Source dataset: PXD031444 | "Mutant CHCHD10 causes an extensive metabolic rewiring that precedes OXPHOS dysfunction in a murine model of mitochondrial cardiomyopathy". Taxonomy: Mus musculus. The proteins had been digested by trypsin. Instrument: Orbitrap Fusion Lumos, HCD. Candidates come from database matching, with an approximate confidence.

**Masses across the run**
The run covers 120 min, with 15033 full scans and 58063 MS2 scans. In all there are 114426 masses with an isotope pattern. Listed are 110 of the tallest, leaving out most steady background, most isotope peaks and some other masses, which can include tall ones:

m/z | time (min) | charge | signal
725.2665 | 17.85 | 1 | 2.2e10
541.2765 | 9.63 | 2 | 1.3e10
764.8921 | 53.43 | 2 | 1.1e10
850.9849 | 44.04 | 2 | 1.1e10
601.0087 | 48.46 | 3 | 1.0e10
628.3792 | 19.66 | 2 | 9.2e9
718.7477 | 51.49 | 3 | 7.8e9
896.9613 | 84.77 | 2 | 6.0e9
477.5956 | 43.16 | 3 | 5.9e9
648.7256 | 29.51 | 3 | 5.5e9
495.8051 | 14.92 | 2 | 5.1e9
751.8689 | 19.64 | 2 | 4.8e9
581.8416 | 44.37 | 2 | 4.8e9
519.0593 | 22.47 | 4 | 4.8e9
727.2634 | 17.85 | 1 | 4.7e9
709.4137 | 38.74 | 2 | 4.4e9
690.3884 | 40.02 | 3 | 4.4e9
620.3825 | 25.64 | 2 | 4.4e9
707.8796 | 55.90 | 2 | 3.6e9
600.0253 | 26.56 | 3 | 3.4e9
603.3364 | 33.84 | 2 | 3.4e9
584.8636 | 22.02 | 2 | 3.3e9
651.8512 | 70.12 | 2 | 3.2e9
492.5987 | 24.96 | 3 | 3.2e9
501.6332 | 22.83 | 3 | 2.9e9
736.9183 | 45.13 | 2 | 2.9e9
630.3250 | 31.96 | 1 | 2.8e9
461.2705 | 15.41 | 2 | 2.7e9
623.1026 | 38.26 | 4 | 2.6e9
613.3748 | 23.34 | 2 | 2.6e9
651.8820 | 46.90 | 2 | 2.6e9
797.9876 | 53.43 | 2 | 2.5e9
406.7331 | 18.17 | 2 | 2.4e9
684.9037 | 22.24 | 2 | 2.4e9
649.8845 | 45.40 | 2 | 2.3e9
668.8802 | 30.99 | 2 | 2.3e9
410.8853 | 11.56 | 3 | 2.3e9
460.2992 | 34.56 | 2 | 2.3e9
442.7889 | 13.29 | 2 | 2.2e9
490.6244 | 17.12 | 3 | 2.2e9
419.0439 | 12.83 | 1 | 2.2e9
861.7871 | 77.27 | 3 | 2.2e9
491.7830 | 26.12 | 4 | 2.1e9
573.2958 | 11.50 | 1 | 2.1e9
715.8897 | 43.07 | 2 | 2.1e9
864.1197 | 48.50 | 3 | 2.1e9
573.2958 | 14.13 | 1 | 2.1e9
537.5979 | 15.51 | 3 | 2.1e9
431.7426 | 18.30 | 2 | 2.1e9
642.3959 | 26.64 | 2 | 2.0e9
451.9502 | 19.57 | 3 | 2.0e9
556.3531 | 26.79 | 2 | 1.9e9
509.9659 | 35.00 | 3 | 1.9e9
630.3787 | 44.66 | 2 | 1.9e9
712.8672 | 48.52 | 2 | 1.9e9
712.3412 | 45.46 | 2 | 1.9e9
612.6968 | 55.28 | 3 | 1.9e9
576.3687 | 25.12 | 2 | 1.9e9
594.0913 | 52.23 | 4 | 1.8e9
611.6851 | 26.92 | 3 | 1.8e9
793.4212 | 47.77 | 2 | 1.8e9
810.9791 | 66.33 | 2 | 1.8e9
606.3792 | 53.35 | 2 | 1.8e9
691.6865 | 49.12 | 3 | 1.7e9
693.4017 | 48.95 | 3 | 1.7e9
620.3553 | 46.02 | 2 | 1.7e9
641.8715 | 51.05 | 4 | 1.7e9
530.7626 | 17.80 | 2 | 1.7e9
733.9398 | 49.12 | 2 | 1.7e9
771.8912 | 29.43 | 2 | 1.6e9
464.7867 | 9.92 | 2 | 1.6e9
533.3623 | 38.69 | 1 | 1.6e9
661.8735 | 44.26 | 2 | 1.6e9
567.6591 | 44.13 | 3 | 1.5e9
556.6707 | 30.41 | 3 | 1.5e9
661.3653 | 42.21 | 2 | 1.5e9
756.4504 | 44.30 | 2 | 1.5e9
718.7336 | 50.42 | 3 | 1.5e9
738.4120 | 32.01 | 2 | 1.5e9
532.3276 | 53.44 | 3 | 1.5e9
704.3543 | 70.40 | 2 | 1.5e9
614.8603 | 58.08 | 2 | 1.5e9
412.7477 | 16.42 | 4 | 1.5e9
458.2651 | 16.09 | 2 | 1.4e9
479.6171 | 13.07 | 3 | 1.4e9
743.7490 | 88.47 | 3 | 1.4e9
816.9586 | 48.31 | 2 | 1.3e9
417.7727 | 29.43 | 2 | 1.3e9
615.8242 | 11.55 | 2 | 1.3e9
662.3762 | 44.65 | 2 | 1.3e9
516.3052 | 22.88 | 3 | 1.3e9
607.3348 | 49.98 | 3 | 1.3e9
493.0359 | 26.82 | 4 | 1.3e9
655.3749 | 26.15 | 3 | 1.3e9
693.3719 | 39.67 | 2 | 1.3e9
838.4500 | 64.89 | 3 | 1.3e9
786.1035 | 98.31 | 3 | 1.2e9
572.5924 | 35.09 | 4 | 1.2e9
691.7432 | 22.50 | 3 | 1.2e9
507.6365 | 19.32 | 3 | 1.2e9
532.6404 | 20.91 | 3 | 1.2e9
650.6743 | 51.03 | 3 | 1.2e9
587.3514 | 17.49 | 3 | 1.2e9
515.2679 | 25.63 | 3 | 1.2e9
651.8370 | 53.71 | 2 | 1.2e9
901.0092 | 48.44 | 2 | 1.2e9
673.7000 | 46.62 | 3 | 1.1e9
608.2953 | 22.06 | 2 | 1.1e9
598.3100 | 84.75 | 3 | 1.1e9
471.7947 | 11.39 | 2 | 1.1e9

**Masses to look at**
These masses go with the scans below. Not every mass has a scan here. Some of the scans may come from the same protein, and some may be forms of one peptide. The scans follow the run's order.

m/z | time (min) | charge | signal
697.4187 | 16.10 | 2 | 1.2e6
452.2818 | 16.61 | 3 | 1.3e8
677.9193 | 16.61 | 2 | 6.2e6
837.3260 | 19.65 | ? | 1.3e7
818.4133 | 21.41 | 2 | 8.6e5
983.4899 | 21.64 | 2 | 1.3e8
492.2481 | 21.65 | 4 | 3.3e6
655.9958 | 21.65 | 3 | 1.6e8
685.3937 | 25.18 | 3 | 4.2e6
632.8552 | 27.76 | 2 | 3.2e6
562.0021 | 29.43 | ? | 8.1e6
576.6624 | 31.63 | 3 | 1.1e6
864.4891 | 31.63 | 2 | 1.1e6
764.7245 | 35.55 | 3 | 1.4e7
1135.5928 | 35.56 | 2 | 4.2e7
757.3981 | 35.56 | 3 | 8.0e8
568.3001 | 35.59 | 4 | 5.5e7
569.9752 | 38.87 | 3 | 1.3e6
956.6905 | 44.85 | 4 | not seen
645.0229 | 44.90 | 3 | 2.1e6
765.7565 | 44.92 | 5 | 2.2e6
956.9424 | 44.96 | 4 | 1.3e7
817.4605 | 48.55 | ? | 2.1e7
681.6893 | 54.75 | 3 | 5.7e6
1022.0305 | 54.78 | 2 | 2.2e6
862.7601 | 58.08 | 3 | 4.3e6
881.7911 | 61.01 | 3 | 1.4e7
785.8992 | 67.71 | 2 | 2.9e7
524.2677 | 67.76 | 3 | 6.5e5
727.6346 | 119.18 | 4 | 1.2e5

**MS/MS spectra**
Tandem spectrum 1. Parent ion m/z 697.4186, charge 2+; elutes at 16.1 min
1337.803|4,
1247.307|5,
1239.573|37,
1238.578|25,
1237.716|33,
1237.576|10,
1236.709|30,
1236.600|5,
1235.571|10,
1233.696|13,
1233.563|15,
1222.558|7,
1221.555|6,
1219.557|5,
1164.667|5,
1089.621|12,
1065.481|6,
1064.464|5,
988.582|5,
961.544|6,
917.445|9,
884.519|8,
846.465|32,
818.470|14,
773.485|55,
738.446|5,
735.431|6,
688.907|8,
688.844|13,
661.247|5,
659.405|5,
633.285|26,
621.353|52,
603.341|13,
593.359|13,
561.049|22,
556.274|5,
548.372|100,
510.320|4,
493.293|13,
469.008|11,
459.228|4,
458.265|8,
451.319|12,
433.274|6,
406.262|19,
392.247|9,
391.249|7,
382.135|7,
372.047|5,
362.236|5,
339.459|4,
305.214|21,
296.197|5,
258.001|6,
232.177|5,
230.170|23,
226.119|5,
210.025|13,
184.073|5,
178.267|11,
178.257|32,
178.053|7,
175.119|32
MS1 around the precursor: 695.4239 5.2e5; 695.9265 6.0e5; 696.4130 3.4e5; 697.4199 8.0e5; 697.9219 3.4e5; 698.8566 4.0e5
Ions assigned: 305.214 is tag ion, 406.262 is b1, 451.319 is y1, 493.293 is b2, 548.372 is y2, 593.359 is a3, 603.341 is b3-H2O, 621.353 is b3, 659.405 is y3-NH3, 688.907 is prec-NH3^2, 773.485 is y4, 818.470 is a5, 846.465 is b5, 884.519 is y5-NH3, 988.582 is y6
Leading candidate: [TMTpro]-TSQPQPK[TMTpro]
ID confidence: 95%

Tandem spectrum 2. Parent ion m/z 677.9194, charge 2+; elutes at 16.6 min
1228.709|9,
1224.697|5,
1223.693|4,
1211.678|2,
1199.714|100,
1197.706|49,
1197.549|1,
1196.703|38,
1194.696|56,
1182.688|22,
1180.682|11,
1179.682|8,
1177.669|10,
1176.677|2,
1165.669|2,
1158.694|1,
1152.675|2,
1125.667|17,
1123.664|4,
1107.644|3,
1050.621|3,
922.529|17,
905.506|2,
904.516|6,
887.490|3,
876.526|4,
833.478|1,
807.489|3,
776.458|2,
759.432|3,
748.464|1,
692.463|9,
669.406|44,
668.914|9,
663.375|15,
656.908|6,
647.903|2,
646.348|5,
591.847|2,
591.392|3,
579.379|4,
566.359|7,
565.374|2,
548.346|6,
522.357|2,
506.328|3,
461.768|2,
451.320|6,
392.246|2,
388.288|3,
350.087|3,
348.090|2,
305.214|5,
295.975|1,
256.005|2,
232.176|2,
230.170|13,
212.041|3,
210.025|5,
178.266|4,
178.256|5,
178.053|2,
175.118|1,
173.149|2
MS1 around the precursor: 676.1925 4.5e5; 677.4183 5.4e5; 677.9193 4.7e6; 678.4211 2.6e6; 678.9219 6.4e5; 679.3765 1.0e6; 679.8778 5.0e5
Ions assigned: 305.214 is tag ion, 392.246 is b1, 451.320 is y1, 522.357 is y2, 548.346 is b2, 579.379 is y3, 646.348 is b3-NH3, 663.375 is b3, 668.914 is prec-H2O^2, 669.406 is prec-NH3^2, 692.463 is y4, 748.464 is a4, 759.432 is b4-NH3, 776.458 is b4, 807.489 is y5, 833.478 is b5, 876.526 is a6, 887.490 is b6-NH3, 904.516 is b6
Leading candidate: [TMTpro]-SRDIGAK[TMTpro]
ID confidence: 99%

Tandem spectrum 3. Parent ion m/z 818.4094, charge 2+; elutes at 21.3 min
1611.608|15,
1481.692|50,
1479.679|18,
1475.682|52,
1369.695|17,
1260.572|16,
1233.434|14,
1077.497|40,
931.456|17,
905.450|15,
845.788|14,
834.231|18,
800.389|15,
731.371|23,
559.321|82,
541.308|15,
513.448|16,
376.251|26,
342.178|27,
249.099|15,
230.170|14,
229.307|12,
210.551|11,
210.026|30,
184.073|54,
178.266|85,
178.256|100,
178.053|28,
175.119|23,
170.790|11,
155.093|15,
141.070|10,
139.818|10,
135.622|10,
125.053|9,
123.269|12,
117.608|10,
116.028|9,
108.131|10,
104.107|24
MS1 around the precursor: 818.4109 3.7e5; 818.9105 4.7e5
Ions assigned: 175.119 is y1, 342.178 is y3-NH3, 376.251 is b1, 541.308 is y5-H2O, 559.321 is y5, 731.371 is y7, 905.450 is b6, 931.456 is y9, 1077.497 is b8, 1260.572 is y12
Leading candidate: [TMTpro]-AAEEAEGDVTPSR
ID confidence: 90%

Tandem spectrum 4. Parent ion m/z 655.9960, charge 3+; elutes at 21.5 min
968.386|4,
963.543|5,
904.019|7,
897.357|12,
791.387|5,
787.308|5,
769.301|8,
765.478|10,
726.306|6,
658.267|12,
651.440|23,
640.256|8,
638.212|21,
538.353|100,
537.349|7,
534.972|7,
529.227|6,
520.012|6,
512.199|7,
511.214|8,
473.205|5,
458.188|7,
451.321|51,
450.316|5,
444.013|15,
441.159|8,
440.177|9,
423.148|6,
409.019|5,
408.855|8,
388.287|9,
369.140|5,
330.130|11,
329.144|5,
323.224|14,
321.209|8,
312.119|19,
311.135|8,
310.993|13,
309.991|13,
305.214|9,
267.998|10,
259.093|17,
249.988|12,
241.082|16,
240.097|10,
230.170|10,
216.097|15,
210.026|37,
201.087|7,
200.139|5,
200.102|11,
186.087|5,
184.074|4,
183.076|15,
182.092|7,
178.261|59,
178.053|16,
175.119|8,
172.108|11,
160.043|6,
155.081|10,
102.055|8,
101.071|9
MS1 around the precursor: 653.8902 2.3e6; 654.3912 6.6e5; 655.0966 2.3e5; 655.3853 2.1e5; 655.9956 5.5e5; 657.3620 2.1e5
Ions assigned: 101.071 is a1, 102.055 is Imm-E, 172.108 is a2, 182.092 is b2-H2O, 183.076 is b2-NH3, 186.087 is internal AN, 200.102 is b2, 201.087 is internal AE, 216.097 is internal NT, 241.082 is internal EE-H2O, 259.093 is internal EE, 305.214 is tag ion, 311.135 is b3-H2O, 312.119 is b3-NH3, 329.144 is b3, 330.130 is internal AEE, 440.177 is b4-H2O, 441.159 is b4-NH3, 451.321 is y1, 458.188 is b4, 511.214 is b5-H2O, 512.199 is b5-NH3, 529.227 is b5, 538.353 is y2, 640.256 is b6-H2O, 651.440 is y3, 658.267 is b6, 765.478 is y4, 769.301 is b7-H2O, 787.308 is b7, 897.357 is b8-H2O, 963.543 is y6-NH3, 968.386 is b9-H2O
Leading candidate: QAEEAEEQANTNLSK[TMTpro]
ID confidence: 99%

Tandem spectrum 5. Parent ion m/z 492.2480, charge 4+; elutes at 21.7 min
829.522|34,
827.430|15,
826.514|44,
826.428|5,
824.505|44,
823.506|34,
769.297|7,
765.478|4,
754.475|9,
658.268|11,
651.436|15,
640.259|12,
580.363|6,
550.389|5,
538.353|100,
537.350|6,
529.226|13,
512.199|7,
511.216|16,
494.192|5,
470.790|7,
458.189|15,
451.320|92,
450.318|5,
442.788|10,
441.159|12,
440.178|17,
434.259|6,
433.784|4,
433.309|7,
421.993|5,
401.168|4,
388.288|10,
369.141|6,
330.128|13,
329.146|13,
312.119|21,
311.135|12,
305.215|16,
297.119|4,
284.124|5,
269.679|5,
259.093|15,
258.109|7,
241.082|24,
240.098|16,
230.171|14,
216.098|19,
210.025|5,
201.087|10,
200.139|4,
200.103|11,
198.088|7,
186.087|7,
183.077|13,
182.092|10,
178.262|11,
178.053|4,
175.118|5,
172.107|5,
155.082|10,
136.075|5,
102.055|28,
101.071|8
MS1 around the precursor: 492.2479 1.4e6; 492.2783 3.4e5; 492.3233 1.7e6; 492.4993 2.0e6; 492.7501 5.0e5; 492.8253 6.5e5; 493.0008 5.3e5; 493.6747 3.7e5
The same neutral mass as scan 4, at another charge and at about the same time. Shared peaks include scan 4's b3, b4, b5, b6, y1, y2, y3 and y4.
Ions assigned: 101.071 is a1, 102.055 is Imm-E, 172.107 is a2, 182.092 is b2-H2O, 183.077 is b2-NH3, 186.087 is internal AN, 198.088 is internal NT-H2O, 200.103 is b2, 201.087 is internal AE, 216.098 is internal NT, 240.098 is internal EQ-H2O, 241.082 is internal EE-H2O, 258.109 is internal EQ, 259.093 is internal EE, 269.679 is y2^2, 305.215 is tag ion, 311.135 is b3-H2O, 312.119 is b3-NH3, 329.146 is b3, 330.128 is internal AEE, 401.168 is internal AEEA, 433.309 is y1-H2O, 440.178 is b4-H2O, 441.159 is b4-NH3, 451.320 is y1, 458.189 is b4, 511.216 is b5-H2O, 512.199 is b5-NH3, 529.226 is b5, 538.353 is y2, 640.259 is b6-H2O, 651.436 is y3, 658.268 is b6, 765.478 is y4, 769.297 is b7-H2O
Leading candidate: QAEEAEEQANTNLSK[TMTpro]
ID confidence: 99%

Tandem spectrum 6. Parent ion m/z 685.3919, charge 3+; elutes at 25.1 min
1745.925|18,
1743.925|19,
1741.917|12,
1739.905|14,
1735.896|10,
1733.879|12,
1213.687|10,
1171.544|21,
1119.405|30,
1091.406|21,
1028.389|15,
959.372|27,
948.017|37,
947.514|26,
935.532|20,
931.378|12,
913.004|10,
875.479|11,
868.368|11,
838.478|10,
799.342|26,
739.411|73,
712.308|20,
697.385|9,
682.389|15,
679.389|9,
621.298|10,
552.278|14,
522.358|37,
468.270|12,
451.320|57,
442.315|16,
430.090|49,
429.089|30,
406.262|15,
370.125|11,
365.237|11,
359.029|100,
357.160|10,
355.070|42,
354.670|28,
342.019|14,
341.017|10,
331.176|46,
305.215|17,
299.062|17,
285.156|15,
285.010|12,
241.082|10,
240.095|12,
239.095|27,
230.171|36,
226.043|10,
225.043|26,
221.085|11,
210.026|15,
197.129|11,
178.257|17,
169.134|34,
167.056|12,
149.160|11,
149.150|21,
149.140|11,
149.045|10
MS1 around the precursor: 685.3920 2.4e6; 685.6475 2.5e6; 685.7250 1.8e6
Ions assigned: 305.215 is tag ion, 406.262 is b1, 442.315 is y2^2, 451.320 is y1, 679.389 is y6^2, 697.385 is b3, 1171.544 is b7
Leading candidate: [TMTpro]-TYQTEEDK[TMTpro]K[TMTpro]
ID confidence: 50%

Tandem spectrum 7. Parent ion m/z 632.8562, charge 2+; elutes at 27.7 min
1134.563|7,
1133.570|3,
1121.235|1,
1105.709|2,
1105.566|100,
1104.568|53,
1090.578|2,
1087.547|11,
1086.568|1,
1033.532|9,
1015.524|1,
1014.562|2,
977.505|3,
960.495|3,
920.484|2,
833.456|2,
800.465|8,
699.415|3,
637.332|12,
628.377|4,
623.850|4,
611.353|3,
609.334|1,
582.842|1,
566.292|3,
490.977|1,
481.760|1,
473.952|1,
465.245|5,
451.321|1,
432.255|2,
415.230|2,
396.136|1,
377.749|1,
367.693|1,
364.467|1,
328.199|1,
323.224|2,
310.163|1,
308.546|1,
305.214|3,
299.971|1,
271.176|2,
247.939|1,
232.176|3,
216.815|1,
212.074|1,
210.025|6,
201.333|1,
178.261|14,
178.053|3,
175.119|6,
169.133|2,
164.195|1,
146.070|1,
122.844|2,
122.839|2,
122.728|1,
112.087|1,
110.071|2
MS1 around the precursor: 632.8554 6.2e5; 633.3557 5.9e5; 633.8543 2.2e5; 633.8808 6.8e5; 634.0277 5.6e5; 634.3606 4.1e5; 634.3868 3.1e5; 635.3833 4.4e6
Ions assigned: 112.087 is Imm-R-NH3, 175.119 is y1, 271.176 is y2-NH3, 305.214 is tag ion, 328.199 is y3-NH3, 415.230 is y4-NH3, 432.255 is y4, 465.245 is b1, 566.292 is b2, 609.334 is a3, 611.353 is y6-NH3, 623.850 is prec-H2O^2, 628.377 is y6, 637.332 is b3, 699.415 is y7, 800.465 is y8, 833.456 is b5, 920.484 is b6, 977.505 is b7, 1090.578 is b8
Leading candidate: [TMTpro]-C[Carbamidomethyl]TAPVSGLR
ID confidence: 99%

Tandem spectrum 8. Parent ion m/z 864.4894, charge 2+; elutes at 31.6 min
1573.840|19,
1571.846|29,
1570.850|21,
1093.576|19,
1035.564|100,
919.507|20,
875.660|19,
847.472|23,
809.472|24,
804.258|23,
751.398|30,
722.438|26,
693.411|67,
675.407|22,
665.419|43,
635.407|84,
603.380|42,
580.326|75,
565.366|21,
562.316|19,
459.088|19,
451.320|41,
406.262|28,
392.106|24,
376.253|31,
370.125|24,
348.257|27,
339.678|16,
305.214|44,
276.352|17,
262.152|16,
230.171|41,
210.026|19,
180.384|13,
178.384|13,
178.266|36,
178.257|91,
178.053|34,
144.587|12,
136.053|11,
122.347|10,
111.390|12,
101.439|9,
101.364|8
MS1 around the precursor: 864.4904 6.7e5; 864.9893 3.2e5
Ions assigned: 305.214 is tag ion, 406.262 is b1, 451.320 is y1, 562.316 is b3-H2O, 580.326 is b3, 635.407 is y3, 665.419 is a4, 675.407 is b4-H2O, 693.411 is b4, 722.438 is y4, 809.472 is y5, 919.507 is b6, 1035.564 is y7, 1093.576 is b8
Leading candidate: [TMTpro]-TSSLPESSPSK[TMTpro]
ID confidence: 99%

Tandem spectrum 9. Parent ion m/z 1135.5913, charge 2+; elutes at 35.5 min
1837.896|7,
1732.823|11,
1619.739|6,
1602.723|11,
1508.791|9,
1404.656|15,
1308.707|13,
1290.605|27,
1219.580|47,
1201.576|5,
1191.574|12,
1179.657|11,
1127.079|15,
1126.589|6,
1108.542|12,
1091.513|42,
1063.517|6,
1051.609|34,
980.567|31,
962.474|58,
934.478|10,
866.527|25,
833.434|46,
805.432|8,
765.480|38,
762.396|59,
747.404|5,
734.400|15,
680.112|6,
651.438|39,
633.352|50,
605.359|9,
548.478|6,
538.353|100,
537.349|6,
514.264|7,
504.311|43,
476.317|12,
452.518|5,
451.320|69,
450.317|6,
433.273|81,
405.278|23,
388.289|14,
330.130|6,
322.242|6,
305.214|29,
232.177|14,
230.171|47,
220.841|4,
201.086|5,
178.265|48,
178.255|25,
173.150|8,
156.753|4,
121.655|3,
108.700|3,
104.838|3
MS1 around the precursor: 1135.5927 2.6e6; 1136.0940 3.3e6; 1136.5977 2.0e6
Against scan 4, the neutral mass is about 304.20 Da heavier. Recurring here: scan 4's y1, y2, y3 and y4. Shifted by that mass: that scan's b2 to 504.311, b3 to 633.352, b4 to 762.396, b5 to 833.434, b6 to 962.474.
Ions assigned: 201.086 is internal AE, 305.214 is tag ion, 330.130 is internal AEE, 405.278 is a1, 433.273 is b1, 451.320 is y1, 476.317 is a2, 504.311 is b2, 538.353 is y2, 605.359 is a3, 633.352 is b3, 651.438 is y3, 734.400 is a4, 762.396 is b4, 765.480 is y4, 805.432 is a5, 833.434 is b5, 866.527 is y5, 934.478 is a6, 962.474 is b6, 980.567 is y6, 1051.609 is y7, 1063.517 is a7, 1091.513 is b7, 1126.589 is prec-H2O^2, 1127.079 is prec-NH3^2, 1179.657 is y8, 1191.574 is a8, 1201.576 is b8-H2O, 1219.580 is b8, 1290.605 is b9, 1308.707 is y9, 1404.656 is b10, 1508.791 is y11, 1602.723 is b12-NH3, 1619.739 is b12, 1732.823 is b13, 1837.896 is y14
Leading candidate: [TMTpro]-QAEEAEEQANTNLSK[TMTpro]
ID confidence: 99%

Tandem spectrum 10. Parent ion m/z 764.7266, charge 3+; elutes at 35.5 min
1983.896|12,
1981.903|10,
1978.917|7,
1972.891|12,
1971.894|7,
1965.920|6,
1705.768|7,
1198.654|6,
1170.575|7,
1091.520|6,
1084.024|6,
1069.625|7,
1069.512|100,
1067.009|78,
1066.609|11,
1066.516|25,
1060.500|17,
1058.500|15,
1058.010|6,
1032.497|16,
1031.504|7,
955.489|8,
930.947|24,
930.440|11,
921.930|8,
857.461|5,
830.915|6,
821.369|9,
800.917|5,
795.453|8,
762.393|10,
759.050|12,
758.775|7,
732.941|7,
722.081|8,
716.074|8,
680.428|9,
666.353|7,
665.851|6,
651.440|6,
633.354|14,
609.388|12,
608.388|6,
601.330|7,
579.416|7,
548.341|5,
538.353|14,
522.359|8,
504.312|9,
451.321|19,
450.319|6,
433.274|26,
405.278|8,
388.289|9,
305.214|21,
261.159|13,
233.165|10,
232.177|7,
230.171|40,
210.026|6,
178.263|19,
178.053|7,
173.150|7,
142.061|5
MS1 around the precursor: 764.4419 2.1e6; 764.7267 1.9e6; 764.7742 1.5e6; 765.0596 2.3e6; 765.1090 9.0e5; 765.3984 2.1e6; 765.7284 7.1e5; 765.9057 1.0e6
Ions assigned: no ion series assigned
Leading candidate: unassigned

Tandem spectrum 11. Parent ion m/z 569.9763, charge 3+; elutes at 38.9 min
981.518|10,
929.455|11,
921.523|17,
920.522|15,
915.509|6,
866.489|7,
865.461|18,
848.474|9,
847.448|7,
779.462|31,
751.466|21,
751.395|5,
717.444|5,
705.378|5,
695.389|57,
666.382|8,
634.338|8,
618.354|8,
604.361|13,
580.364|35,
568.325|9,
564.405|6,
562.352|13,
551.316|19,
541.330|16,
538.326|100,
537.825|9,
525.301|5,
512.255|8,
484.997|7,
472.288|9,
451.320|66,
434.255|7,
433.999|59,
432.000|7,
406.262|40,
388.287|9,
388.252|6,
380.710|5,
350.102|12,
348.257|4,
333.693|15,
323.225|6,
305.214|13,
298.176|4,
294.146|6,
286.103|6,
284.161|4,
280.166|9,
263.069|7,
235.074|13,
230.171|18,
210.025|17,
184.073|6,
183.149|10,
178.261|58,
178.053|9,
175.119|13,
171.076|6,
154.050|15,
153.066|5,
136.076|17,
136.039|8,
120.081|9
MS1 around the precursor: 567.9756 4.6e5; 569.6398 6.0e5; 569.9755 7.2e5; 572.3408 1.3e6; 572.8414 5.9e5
Ions assigned: 136.076 is Imm-Y, 280.166 is internal PIS-H2O, 298.176 is internal PIS, 305.214 is tag ion, 350.102 is internal SM[Oxidation]D, 406.262 is b1, 451.320 is y1, 541.330 is a2, 551.316 is b2-H2O, 562.352 is y2-H2O, 580.364 is y2, 666.382 is b3, 695.389 is y3, 751.466 is a4, 779.462 is b4, 865.461 is y5-CH4SO, 866.489 is b5, 929.455 is y5
Leading candidate: [TMTpro]-TYPISM[Oxidation]DEK[TMTpro]
ID confidence: 99%

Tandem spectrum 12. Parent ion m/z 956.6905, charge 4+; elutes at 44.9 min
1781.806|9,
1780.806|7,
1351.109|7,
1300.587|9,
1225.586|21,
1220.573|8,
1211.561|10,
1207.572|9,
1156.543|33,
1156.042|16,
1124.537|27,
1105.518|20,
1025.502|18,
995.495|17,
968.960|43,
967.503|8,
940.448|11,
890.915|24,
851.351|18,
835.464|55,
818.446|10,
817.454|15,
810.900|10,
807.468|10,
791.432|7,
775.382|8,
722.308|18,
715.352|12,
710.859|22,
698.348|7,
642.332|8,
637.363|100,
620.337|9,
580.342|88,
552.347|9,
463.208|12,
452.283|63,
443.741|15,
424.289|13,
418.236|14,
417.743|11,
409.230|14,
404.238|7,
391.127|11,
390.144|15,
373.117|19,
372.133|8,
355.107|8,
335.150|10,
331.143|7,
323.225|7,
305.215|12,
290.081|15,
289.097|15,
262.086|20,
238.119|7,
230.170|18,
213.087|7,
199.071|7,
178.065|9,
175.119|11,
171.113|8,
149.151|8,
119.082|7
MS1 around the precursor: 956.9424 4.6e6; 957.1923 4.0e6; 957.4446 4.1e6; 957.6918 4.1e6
Ions assigned: 171.113 is internal LG, 175.119 is y1, 262.086 is internal TC[Carbamidomethyl], 289.097 is internal C[Carbamidomethyl]Q, 290.081 is internal C[Carbamidomethyl]E, 305.215 is tag ion, 331.143 is internal C[Carbamidomethyl]LG, 335.150 is y2, 372.133 is internal TC[Carbamidomethyl]Q-H2O, 373.117 is internal TC[Carbamidomethyl]E-H2O, 390.144 is internal TC[Carbamidomethyl]Q, 391.127 is internal TC[Carbamidomethyl]E, 424.289 is a1, 452.283 is b1, 463.208 is y3, 552.347 is a2, 580.342 is b2, 620.337 is b3-NH3, 637.363 is b3, 642.332 is y7^2, 710.859 is y8^2, 722.308 is y5, 775.382 is y9^2, 807.468 is a5, 810.900 is y10^2, 817.454 is b5-H2O, 835.464 is b5, 851.351 is y6, 890.915 is y11^2, 940.448 is y12^2, 967.503 is a6, 968.960 is y13^2, 995.495 is b6, 1025.502 is y14^2, 1105.518 is y15^2, 1124.537 is b7, 1156.042 is y16^2, 1156.543 is y16^2+i, 1207.572 is b8-H2O, 1211.561 is y17-NH3^2, 1225.586 is b8
Leading candidate: [TMTpro]-FQGPTC[Carbamidomethyl]ETC[Carbamidomethyl]QTC[Carbamidomethyl]LGVC[Carbamidomethyl]AEHK[TMTpro]EC[Carbamidomethyl]VQC[Carbamidomethyl]R
ID confidence: 99%

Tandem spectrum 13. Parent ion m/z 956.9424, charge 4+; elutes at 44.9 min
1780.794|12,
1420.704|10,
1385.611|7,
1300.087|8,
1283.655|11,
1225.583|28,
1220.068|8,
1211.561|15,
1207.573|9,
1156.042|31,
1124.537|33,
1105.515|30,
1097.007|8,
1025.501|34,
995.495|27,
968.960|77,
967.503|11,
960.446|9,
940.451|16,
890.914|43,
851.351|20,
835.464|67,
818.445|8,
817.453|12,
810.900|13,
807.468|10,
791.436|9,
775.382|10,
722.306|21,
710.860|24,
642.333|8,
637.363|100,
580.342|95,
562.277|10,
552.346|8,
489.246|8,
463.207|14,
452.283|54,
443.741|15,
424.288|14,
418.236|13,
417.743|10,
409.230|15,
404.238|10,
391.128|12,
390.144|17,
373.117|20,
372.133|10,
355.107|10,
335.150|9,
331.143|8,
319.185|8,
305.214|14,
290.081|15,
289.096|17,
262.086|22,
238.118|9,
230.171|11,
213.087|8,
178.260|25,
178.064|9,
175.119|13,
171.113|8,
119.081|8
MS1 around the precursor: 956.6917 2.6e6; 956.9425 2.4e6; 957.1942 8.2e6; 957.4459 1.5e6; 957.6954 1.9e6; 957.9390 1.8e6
Ions assigned: 171.113 is internal LG, 175.119 is y1, 262.086 is internal TC[Carbamidomethyl], 289.096 is internal C[Carbamidomethyl]Q, 290.081 is internal C[Carbamidomethyl]E, 305.214 is tag ion, 331.143 is internal C[Carbamidomethyl]LG, 335.150 is y2, 372.133 is internal TC[Carbamidomethyl]Q-H2O, 373.117 is internal TC[Carbamidomethyl]E-H2O, 390.144 is internal TC[Carbamidomethyl]Q, 391.128 is internal TC[Carbamidomethyl]E, 424.288 is a1, 452.283 is b1, 463.207 is y3, 552.346 is a2, 562.277 is y4, 580.342 is b2, 637.363 is b3, 642.333 is y7^2, 710.860 is y8^2, 722.306 is y5, 775.382 is y9^2, 807.468 is a5, 810.900 is y10^2, 817.453 is b5-H2O, 818.445 is b5-NH3, 835.464 is b5, 851.351 is y6, 890.914 is y11^2, 940.451 is y12^2, 960.446 is y13-NH3^2, 967.503 is a6, 968.960 is y13^2, 995.495 is b6, 1025.501 is y14^2, 1097.007 is y15-NH3^2, 1105.515 is y15^2, 1124.537 is b7, 1156.042 is y16^2, 1207.573 is b8-H2O, 1211.561 is y17-NH3^2, 1220.068 is y17^2, 1225.583 is b8, 1283.655 is y7, 1300.087 is y18^2, 1385.611 is b9, 1420.704 is y8
Leading candidate: [TMTpro]-FQGPTC[Carbamidomethyl]ETC[Carbamidomethyl]QTC[Carbamidomethyl]LGVC[Carbamidomethyl]AEHK[TMTpro]EC[Carbamidomethyl]VQC[Carbamidomethyl]R picked at isotope +1
ID confidence: 99%

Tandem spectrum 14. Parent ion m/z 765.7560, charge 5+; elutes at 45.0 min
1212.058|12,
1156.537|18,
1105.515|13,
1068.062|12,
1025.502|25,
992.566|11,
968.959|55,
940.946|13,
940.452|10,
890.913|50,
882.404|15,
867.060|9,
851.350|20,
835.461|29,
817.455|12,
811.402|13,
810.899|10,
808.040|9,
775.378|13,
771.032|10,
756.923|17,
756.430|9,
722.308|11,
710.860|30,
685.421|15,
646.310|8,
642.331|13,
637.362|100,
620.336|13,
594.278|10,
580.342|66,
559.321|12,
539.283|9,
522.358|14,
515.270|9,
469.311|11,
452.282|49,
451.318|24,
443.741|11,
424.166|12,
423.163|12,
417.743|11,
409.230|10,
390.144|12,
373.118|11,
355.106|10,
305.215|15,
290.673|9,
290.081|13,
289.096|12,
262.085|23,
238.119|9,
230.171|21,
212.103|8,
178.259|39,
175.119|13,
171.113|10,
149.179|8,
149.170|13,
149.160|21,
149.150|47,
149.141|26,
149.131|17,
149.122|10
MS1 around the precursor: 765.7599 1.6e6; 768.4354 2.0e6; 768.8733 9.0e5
Ions assigned: 171.113 is internal LG, 175.119 is y1, 262.085 is internal TC[Carbamidomethyl], 289.096 is internal C[Carbamidomethyl]Q, 290.081 is internal C[Carbamidomethyl]E, 305.215 is tag ion, 390.144 is internal TC[Carbamidomethyl]Q, 452.282 is b1, 580.342 is b2, 594.278 is y11^3, 620.336 is b3-NH3, 637.362 is b3, 642.331 is y7^2, 646.310 is y13^3, 710.860 is y8^2, 722.308 is y5, 771.032 is y16^3, 775.378 is y9^2, 810.899 is y10^2, 811.402 is y10^2+i, 817.455 is b5-H2O, 835.461 is b5, 851.350 is y6, 867.060 is y18^3, 882.404 is y11-NH3^2, 890.913 is y11^2, 940.452 is y12^2, 940.946 is y12^2+i, 968.959 is y13^2, 1025.502 is y14^2, 1105.515 is y15^2
Leading candidate: [TMTpro]-FQGPTC[Carbamidomethyl]ETC[Carbamidomethyl]QTC[Carbamidomethyl]LGVC[Carbamidomethyl]AEHK[TMTpro]EC[Carbamidomethyl]VQC[Carbamidomethyl]R picked at isotope +1
ID confidence: 98%

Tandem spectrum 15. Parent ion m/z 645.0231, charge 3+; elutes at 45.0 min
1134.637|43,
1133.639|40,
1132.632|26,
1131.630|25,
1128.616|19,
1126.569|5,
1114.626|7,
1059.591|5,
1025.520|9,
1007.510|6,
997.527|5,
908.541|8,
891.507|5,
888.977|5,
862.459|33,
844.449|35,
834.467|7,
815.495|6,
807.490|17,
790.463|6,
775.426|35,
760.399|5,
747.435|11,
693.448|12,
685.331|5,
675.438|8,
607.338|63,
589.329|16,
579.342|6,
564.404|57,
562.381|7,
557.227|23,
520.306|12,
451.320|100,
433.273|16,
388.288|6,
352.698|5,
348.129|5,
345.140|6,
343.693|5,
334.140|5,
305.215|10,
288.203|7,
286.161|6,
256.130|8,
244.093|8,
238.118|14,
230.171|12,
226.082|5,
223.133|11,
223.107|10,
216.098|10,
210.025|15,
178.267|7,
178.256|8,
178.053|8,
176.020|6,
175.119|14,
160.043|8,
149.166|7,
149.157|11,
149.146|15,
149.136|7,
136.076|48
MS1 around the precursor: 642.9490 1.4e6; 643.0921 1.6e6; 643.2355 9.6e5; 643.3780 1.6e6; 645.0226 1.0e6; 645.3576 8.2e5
Ions assigned: 136.076 is Imm-Y, 216.098 is internal TN, 226.082 is internal NE-H2O, 238.118 is internal SPA-H2O, 244.093 is internal NE, 256.130 is internal SPA, 305.215 is tag ion, 345.140 is internal TNE, 433.273 is b1, 451.320 is y1, 520.306 is b2, 564.404 is y2, 579.342 is a3, 589.329 is b3-H2O, 607.338 is b3, 675.438 is y3-H2O, 693.448 is y3, 747.435 is a5, 775.426 is b5, 790.463 is y4-NH3, 807.490 is y4, 834.467 is a6, 844.449 is b6-H2O, 862.459 is b6, 891.507 is y5-NH3, 908.541 is y5, 997.527 is a7, 1007.510 is b7-H2O, 1025.520 is b7, 1126.569 is b8
Leading candidate: [TMTpro]-QSSPASYTNELK[TMTpro]
ID confidence: 99%

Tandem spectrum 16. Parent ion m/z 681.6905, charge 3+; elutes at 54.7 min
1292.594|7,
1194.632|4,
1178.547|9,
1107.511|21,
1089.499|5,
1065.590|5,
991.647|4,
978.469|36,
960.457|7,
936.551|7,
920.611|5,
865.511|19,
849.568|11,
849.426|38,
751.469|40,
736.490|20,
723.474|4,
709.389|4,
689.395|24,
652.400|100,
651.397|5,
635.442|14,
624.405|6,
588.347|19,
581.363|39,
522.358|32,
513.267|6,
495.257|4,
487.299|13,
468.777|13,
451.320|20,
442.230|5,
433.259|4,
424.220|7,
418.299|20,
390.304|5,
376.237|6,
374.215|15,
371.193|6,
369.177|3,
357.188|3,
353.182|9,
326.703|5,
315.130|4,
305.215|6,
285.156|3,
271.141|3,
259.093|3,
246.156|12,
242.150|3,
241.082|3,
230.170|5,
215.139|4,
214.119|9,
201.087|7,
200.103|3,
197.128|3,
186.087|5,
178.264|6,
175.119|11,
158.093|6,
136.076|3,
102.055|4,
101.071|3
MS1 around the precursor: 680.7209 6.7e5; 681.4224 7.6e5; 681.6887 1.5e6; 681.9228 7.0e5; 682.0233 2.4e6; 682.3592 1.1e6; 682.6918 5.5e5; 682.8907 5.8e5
Ions assigned: 101.071 is Imm-Q, 102.055 is Imm-E, 136.076 is Imm-Y, 158.093 is y1-NH3, 175.119 is y1, 186.087 is internal NA, 197.128 is internal TL-H2O, 200.103 is internal QA, 201.087 is internal AE, 214.119 is internal VN, 215.139 is internal TL, 241.082 is internal EE-H2O, 242.150 is internal LQ, 246.156 is y2, 259.093 is internal EE, 285.156 is internal AVN, 305.215 is tag ion, 315.130 is internal NAE, 357.188 is y3-NH3, 374.215 is y3, 390.304 is a1, 418.299 is b1, 487.299 is y4, 581.363 is b2, 588.347 is y5, 624.405 is a3, 652.400 is b3, 689.395 is y6, 723.474 is a4, 751.469 is b4, 849.426 is y7, 865.511 is b5, 936.551 is b6, 960.457 is y8-H2O, 978.469 is y8, 1065.590 is b7, 1089.499 is y9-H2O, 1107.511 is y9, 1178.547 is y10, 1194.632 is b8, 1292.594 is y11
Leading candidate: [TMTpro]-LYAVNAEEC[Carbamidomethyl]TTLQAR
ID confidence: 99%

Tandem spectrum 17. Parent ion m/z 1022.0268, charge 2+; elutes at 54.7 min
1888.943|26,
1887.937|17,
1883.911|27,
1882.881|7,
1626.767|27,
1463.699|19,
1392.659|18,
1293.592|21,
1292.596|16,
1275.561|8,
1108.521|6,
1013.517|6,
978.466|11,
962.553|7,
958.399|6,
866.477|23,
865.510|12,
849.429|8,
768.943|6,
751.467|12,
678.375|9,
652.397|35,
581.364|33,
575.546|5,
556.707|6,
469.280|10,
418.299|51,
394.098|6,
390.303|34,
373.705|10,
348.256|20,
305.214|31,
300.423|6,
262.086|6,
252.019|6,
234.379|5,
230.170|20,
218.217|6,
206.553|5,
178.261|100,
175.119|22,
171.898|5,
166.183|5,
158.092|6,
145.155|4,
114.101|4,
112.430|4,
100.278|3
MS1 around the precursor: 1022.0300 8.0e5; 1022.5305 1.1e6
The same neutral mass as scan 16, in a different charge state and at about the same time. The peaks in common include scan 16's b2, b3, b4, b5, y1, y7, y8 and y11.
Ions assigned: 158.092 is y1-NH3, 175.119 is y1, 305.214 is tag ion, 390.303 is a1, 418.299 is b1, 581.364 is b2, 652.397 is b3, 751.467 is b4, 849.429 is y7, 865.510 is b5, 978.466 is y8, 1013.517 is prec-NH3^2, 1275.561 is y11-NH3, 1292.596 is y11, 1293.592 is y11+i
Leading candidate: [TMTpro]-LYAVNAEEC[Carbamidomethyl]TTLQAR
ID confidence: 99%

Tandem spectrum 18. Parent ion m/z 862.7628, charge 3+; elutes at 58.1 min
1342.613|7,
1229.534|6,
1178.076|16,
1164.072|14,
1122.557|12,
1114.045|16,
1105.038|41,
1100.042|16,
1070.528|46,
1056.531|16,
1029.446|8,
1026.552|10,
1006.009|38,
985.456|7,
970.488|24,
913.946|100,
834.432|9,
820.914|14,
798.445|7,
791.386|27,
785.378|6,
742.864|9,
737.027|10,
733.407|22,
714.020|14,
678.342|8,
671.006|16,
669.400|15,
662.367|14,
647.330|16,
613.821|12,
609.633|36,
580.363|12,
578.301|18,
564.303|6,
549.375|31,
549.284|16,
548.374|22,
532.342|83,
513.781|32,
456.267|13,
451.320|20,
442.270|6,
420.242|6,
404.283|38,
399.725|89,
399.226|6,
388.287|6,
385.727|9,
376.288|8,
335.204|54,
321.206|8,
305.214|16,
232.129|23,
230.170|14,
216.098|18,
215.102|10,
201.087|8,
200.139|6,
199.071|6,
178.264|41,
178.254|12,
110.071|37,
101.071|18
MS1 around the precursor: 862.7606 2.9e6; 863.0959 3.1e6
Ions assigned: 101.071 is Imm-Q, 110.071 is Imm-H, 201.087 is internal EA, 215.102 is y2-NH3, 216.098 is internal SQ, 232.129 is y2, 305.214 is tag ion, 335.204 is b3^2, 376.288 is a1, 399.725 is b4^2, 404.283 is b1, 456.267 is b5^2, 513.781 is b6^2, 532.342 is b2, 578.301 is b7^2, 613.821 is b8^2, 669.400 is b3, 678.342 is b9^2, 742.864 is b10^2, 798.445 is b4, 820.914 is b11^2, 913.946 is b13^2, 970.488 is b14^2, 1006.009 is b15^2, 1026.552 is b6, 1070.528 is b16^2, 1105.038 is b17-H2O^2, 1114.045 is b17^2, 1178.076 is b18^2, 1342.613 is y12-H2O
Leading candidate: [TMTpro]-VQHELDEAEERADIAESQVN
ID confidence: 99%

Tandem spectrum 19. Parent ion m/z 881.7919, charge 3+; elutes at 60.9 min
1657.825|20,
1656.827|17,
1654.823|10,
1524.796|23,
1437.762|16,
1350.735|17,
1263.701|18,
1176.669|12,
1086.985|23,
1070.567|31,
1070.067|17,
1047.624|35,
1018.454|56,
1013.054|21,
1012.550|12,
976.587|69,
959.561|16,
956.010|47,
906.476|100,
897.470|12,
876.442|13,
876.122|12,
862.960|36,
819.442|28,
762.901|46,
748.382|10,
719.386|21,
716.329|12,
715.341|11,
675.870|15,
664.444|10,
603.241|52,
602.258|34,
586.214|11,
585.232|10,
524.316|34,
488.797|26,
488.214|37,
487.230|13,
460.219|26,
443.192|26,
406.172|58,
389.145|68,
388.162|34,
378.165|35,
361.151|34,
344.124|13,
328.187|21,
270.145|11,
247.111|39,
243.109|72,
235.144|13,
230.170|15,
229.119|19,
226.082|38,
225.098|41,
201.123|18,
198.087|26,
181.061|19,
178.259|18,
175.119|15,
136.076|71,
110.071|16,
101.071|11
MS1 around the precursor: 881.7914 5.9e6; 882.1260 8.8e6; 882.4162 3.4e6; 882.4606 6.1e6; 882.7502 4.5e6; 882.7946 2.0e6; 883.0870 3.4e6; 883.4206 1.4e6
Ions assigned: 101.071 is a1, 136.076 is Imm-Y, 175.119 is y1, 201.123 is internal SL, 225.098 is b2-H2O, 226.082 is b2-NH3, 229.119 is internal DL, 243.109 is b2, 328.187 is internal VDL, 378.165 is internal YVD, 388.162 is b3-H2O, 389.145 is b3-NH3, 406.172 is b3, 487.230 is b4-H2O, 488.214 is b4-NH3, 488.797 is y6^2, 524.316 is y7^2, 602.258 is b5-H2O, 603.241 is b5-NH3, 664.444 is y3, 675.870 is y10^2, 715.341 is b6-H2O, 716.329 is b6-NH3, 719.386 is y11^2, 762.901 is y12^2, 819.442 is y13^2, 862.960 is y14^2, 876.122 is prec-NH3^3, 897.470 is y15-H2O^2, 906.476 is y15^2, 956.010 is y16^2, 959.561 is y6-NH3, 976.587 is y6, 1012.550 is y17^2, 1013.054 is y17^2+i, 1047.624 is y7, 1070.067 is y18^2, 1070.567 is y18^2+i, 1176.669 is y8, 1263.701 is y9, 1350.735 is y10, 1437.762 is y11, 1524.796 is y12
Leading candidate: QNYVDLVSSLSSSSEAPSQGK[TMTpro]R
ID confidence: 99%

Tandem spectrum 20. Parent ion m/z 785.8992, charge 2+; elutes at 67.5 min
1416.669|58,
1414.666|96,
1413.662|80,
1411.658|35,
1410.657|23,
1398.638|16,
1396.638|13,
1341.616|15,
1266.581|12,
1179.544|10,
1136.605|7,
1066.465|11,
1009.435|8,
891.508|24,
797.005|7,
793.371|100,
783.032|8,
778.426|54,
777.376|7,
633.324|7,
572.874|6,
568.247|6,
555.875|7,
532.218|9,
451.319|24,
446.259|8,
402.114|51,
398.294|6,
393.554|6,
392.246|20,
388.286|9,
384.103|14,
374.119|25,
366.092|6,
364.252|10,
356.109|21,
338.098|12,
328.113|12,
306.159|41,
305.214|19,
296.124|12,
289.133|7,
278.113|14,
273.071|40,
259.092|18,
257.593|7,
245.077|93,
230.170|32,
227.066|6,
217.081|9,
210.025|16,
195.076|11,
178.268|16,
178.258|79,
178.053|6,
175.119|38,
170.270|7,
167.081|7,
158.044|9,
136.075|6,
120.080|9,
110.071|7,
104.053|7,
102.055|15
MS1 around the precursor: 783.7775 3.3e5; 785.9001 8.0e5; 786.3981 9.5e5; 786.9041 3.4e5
Ions assigned: 102.055 is Imm-E, 104.053 is Imm-M, 175.119 is y1, 289.133 is y2-NH3, 305.214 is tag ion, 306.159 is y2, 364.252 is a1, 392.246 is b1, 532.218 is y4-NH3, 778.426 is b5, 793.371 is y6, 891.508 is b6, 1009.435 is y8, 1066.465 is y9, 1179.544 is y10
Leading candidate: [TMTpro]-SLGTDLMNEMR
ID confidence: 99%

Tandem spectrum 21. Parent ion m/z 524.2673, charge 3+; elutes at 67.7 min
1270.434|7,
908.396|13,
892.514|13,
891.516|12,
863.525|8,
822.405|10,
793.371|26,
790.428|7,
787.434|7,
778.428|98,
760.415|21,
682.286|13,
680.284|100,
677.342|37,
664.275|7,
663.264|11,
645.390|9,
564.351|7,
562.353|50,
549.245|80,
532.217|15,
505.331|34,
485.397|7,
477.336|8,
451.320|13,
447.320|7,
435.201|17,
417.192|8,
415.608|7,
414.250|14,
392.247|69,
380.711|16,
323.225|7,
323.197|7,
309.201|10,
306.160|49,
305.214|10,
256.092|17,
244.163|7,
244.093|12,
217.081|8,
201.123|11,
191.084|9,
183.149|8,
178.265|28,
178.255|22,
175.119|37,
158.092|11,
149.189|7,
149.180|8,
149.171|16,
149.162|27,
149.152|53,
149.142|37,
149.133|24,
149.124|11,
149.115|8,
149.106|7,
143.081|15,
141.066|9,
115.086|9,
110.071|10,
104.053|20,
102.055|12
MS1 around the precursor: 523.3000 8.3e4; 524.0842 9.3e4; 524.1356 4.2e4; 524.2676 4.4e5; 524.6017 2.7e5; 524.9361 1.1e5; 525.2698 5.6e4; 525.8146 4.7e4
The same neutral mass as scan 20, at another charge and at about the same time. Shared peaks include scan 20's b1, b5, b6, y1, y2 and y6.
Ions assigned: 102.055 is Imm-E, 104.053 is Imm-M, 158.092 is y1-NH3, 175.119 is y1, 217.081 is internal TD, 244.093 is internal NE, 305.214 is tag ion, 306.160 is y2, 392.247 is b1, 417.192 is y3-H2O, 435.201 is y3, 477.336 is a2, 505.331 is b2, 532.217 is y4-NH3, 549.245 is y4, 562.353 is b3, 645.390 is b4-H2O, 663.264 is y5-NH3, 680.284 is y5, 760.415 is b5-H2O, 778.428 is b5, 793.371 is y6, 891.516 is b6, 892.514 is b6+i, 908.396 is y7
Leading candidate: [TMTpro]-SLGTDLMNEMR
ID confidence: 99%

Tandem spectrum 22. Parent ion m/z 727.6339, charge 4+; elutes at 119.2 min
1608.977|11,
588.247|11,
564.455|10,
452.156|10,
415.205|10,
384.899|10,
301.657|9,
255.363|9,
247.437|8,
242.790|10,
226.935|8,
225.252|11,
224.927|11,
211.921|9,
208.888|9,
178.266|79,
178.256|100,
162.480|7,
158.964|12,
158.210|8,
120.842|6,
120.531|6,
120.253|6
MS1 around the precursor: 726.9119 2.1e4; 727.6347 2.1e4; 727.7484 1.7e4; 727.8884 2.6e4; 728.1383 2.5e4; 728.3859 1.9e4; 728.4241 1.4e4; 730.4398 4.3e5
Ions assigned: no ion series assigned
Leading candidate: not identified

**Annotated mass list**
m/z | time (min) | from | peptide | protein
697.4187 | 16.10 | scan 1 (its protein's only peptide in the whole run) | [TMTpro]-TSQPQPK[TMTpro] | Uncharacterized protein C11orf98 homolog (Q9D937) (rests on one peptide)
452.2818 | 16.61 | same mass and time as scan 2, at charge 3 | [TMTpro]-SRDIGAK[TMTpro] | Myh6 (or a close relative)
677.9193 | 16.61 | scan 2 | [TMTpro]-SRDIGAK[TMTpro] | Myh6 (or a close relative)
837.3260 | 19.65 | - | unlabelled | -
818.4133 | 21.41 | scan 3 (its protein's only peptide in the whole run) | [TMTpro]-AAEEAEGDVTPSR | Tacc2 (rests on one peptide)
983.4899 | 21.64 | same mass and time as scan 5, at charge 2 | QAEEAEEQANTNLSK[TMTpro] | Myh6 (or a close relative)
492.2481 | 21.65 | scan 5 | QAEEAEEQANTNLSK[TMTpro] | Myh6 (or a close relative)
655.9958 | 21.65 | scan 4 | QAEEAEEQANTNLSK[TMTpro] | Myh6 (or a close relative)
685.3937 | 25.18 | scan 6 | [TMTpro]-TYQTEEDK[TMTpro]K[TMTpro] (only a guess) | Myh6, if the peptide is right
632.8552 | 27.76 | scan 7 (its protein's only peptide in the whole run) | [TMTpro]-C[Carbamidomethyl]TAPVSGLR | A1bg (rests on one peptide)
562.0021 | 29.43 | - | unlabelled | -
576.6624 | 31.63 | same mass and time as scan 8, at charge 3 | [TMTpro]-TSSLPESSPSK[TMTpro] | Lima1
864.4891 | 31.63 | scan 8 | [TMTpro]-TSSLPESSPSK[TMTpro] | Lima1
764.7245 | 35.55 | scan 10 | unlabelled | -
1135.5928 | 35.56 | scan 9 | [TMTpro]-QAEEAEEQANTNLSK[TMTpro] | Myh6 (or a close relative)
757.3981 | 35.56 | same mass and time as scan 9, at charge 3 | [TMTpro]-QAEEAEEQANTNLSK[TMTpro] | Myh6 (or a close relative)
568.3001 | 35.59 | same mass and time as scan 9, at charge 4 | [TMTpro]-QAEEAEEQANTNLSK[TMTpro] | Myh6 (or a close relative)
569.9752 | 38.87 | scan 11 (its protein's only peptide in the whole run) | [TMTpro]-TYPISM[Oxidation]DEK[TMTpro] | Apoc2 (rests on one peptide)
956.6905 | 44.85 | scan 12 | [TMTpro]-FQGPTC[Carbamidomethyl]ETC[Carbamidomethyl]QTC[Carbamidomethyl]LGVC[Carbamidomethyl]AEHK[TMTpro]EC[Carbamidomethyl]VQC[Carbamidomethyl]R | Itgb1
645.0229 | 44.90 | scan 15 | [TMTpro]-QSSPASYTNELK[TMTpro] | Lima1
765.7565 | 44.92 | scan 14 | [TMTpro]-FQGPTC[Carbamidomethyl]ETC[Carbamidomethyl]QTC[Carbamidomethyl]LGVC[Carbamidomethyl]AEHK[TMTpro]EC[Carbamidomethyl]VQC[Carbamidomethyl]R picked at isotope +1 | Itgb1
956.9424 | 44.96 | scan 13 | [TMTpro]-FQGPTC[Carbamidomethyl]ETC[Carbamidomethyl]QTC[Carbamidomethyl]LGVC[Carbamidomethyl]AEHK[TMTpro]EC[Carbamidomethyl]VQC[Carbamidomethyl]R picked at isotope +1 | Itgb1
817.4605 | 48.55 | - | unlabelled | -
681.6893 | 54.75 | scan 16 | [TMTpro]-LYAVNAEEC[Carbamidomethyl]TTLQAR | Eci2
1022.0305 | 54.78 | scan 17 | [TMTpro]-LYAVNAEEC[Carbamidomethyl]TTLQAR | Eci2
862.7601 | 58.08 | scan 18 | [TMTpro]-VQHELDEAEERADIAESQVN | Myh6 (or a close relative)
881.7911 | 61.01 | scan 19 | QNYVDLVSSLSSSSEAPSQGK[TMTpro]R | Eci2
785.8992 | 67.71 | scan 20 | [TMTpro]-SLGTDLMNEMR | Itgb1
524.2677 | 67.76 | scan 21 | [TMTpro]-SLGTDLMNEMR | Itgb1
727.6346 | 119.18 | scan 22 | unlabelled | -

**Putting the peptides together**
- Scans 2, 4, 5, 9 and 18: 3 peptides of Myosin-6 (Myh6, Q02566). These scans cover residues 1883-1897, 1901-1920 and 1926-1932 of its 1938 residues. Each could also come from a close relative. Scan 6 may belong here too.
- Scans 8 and 15: 2 peptides of LIM domain and actin-binding protein 1 (Lima1, Q9ERG0). These scans cover residues 281-292 and 365-375 of its 753 residues.
- Scans 12, 13, 14, 20 and 21: 2 peptides of Integrin beta-1 (Itgb1, P09055). These scans cover residues 164-174 and 625-650 of its 798 residues.
- Scans 16, 17 and 19: 2 peptides of Enoyl-CoA delta isomerase 2 (Eci2, Q9WUR2). These scans cover residues 107-128 and 357-371 of its 391 residues.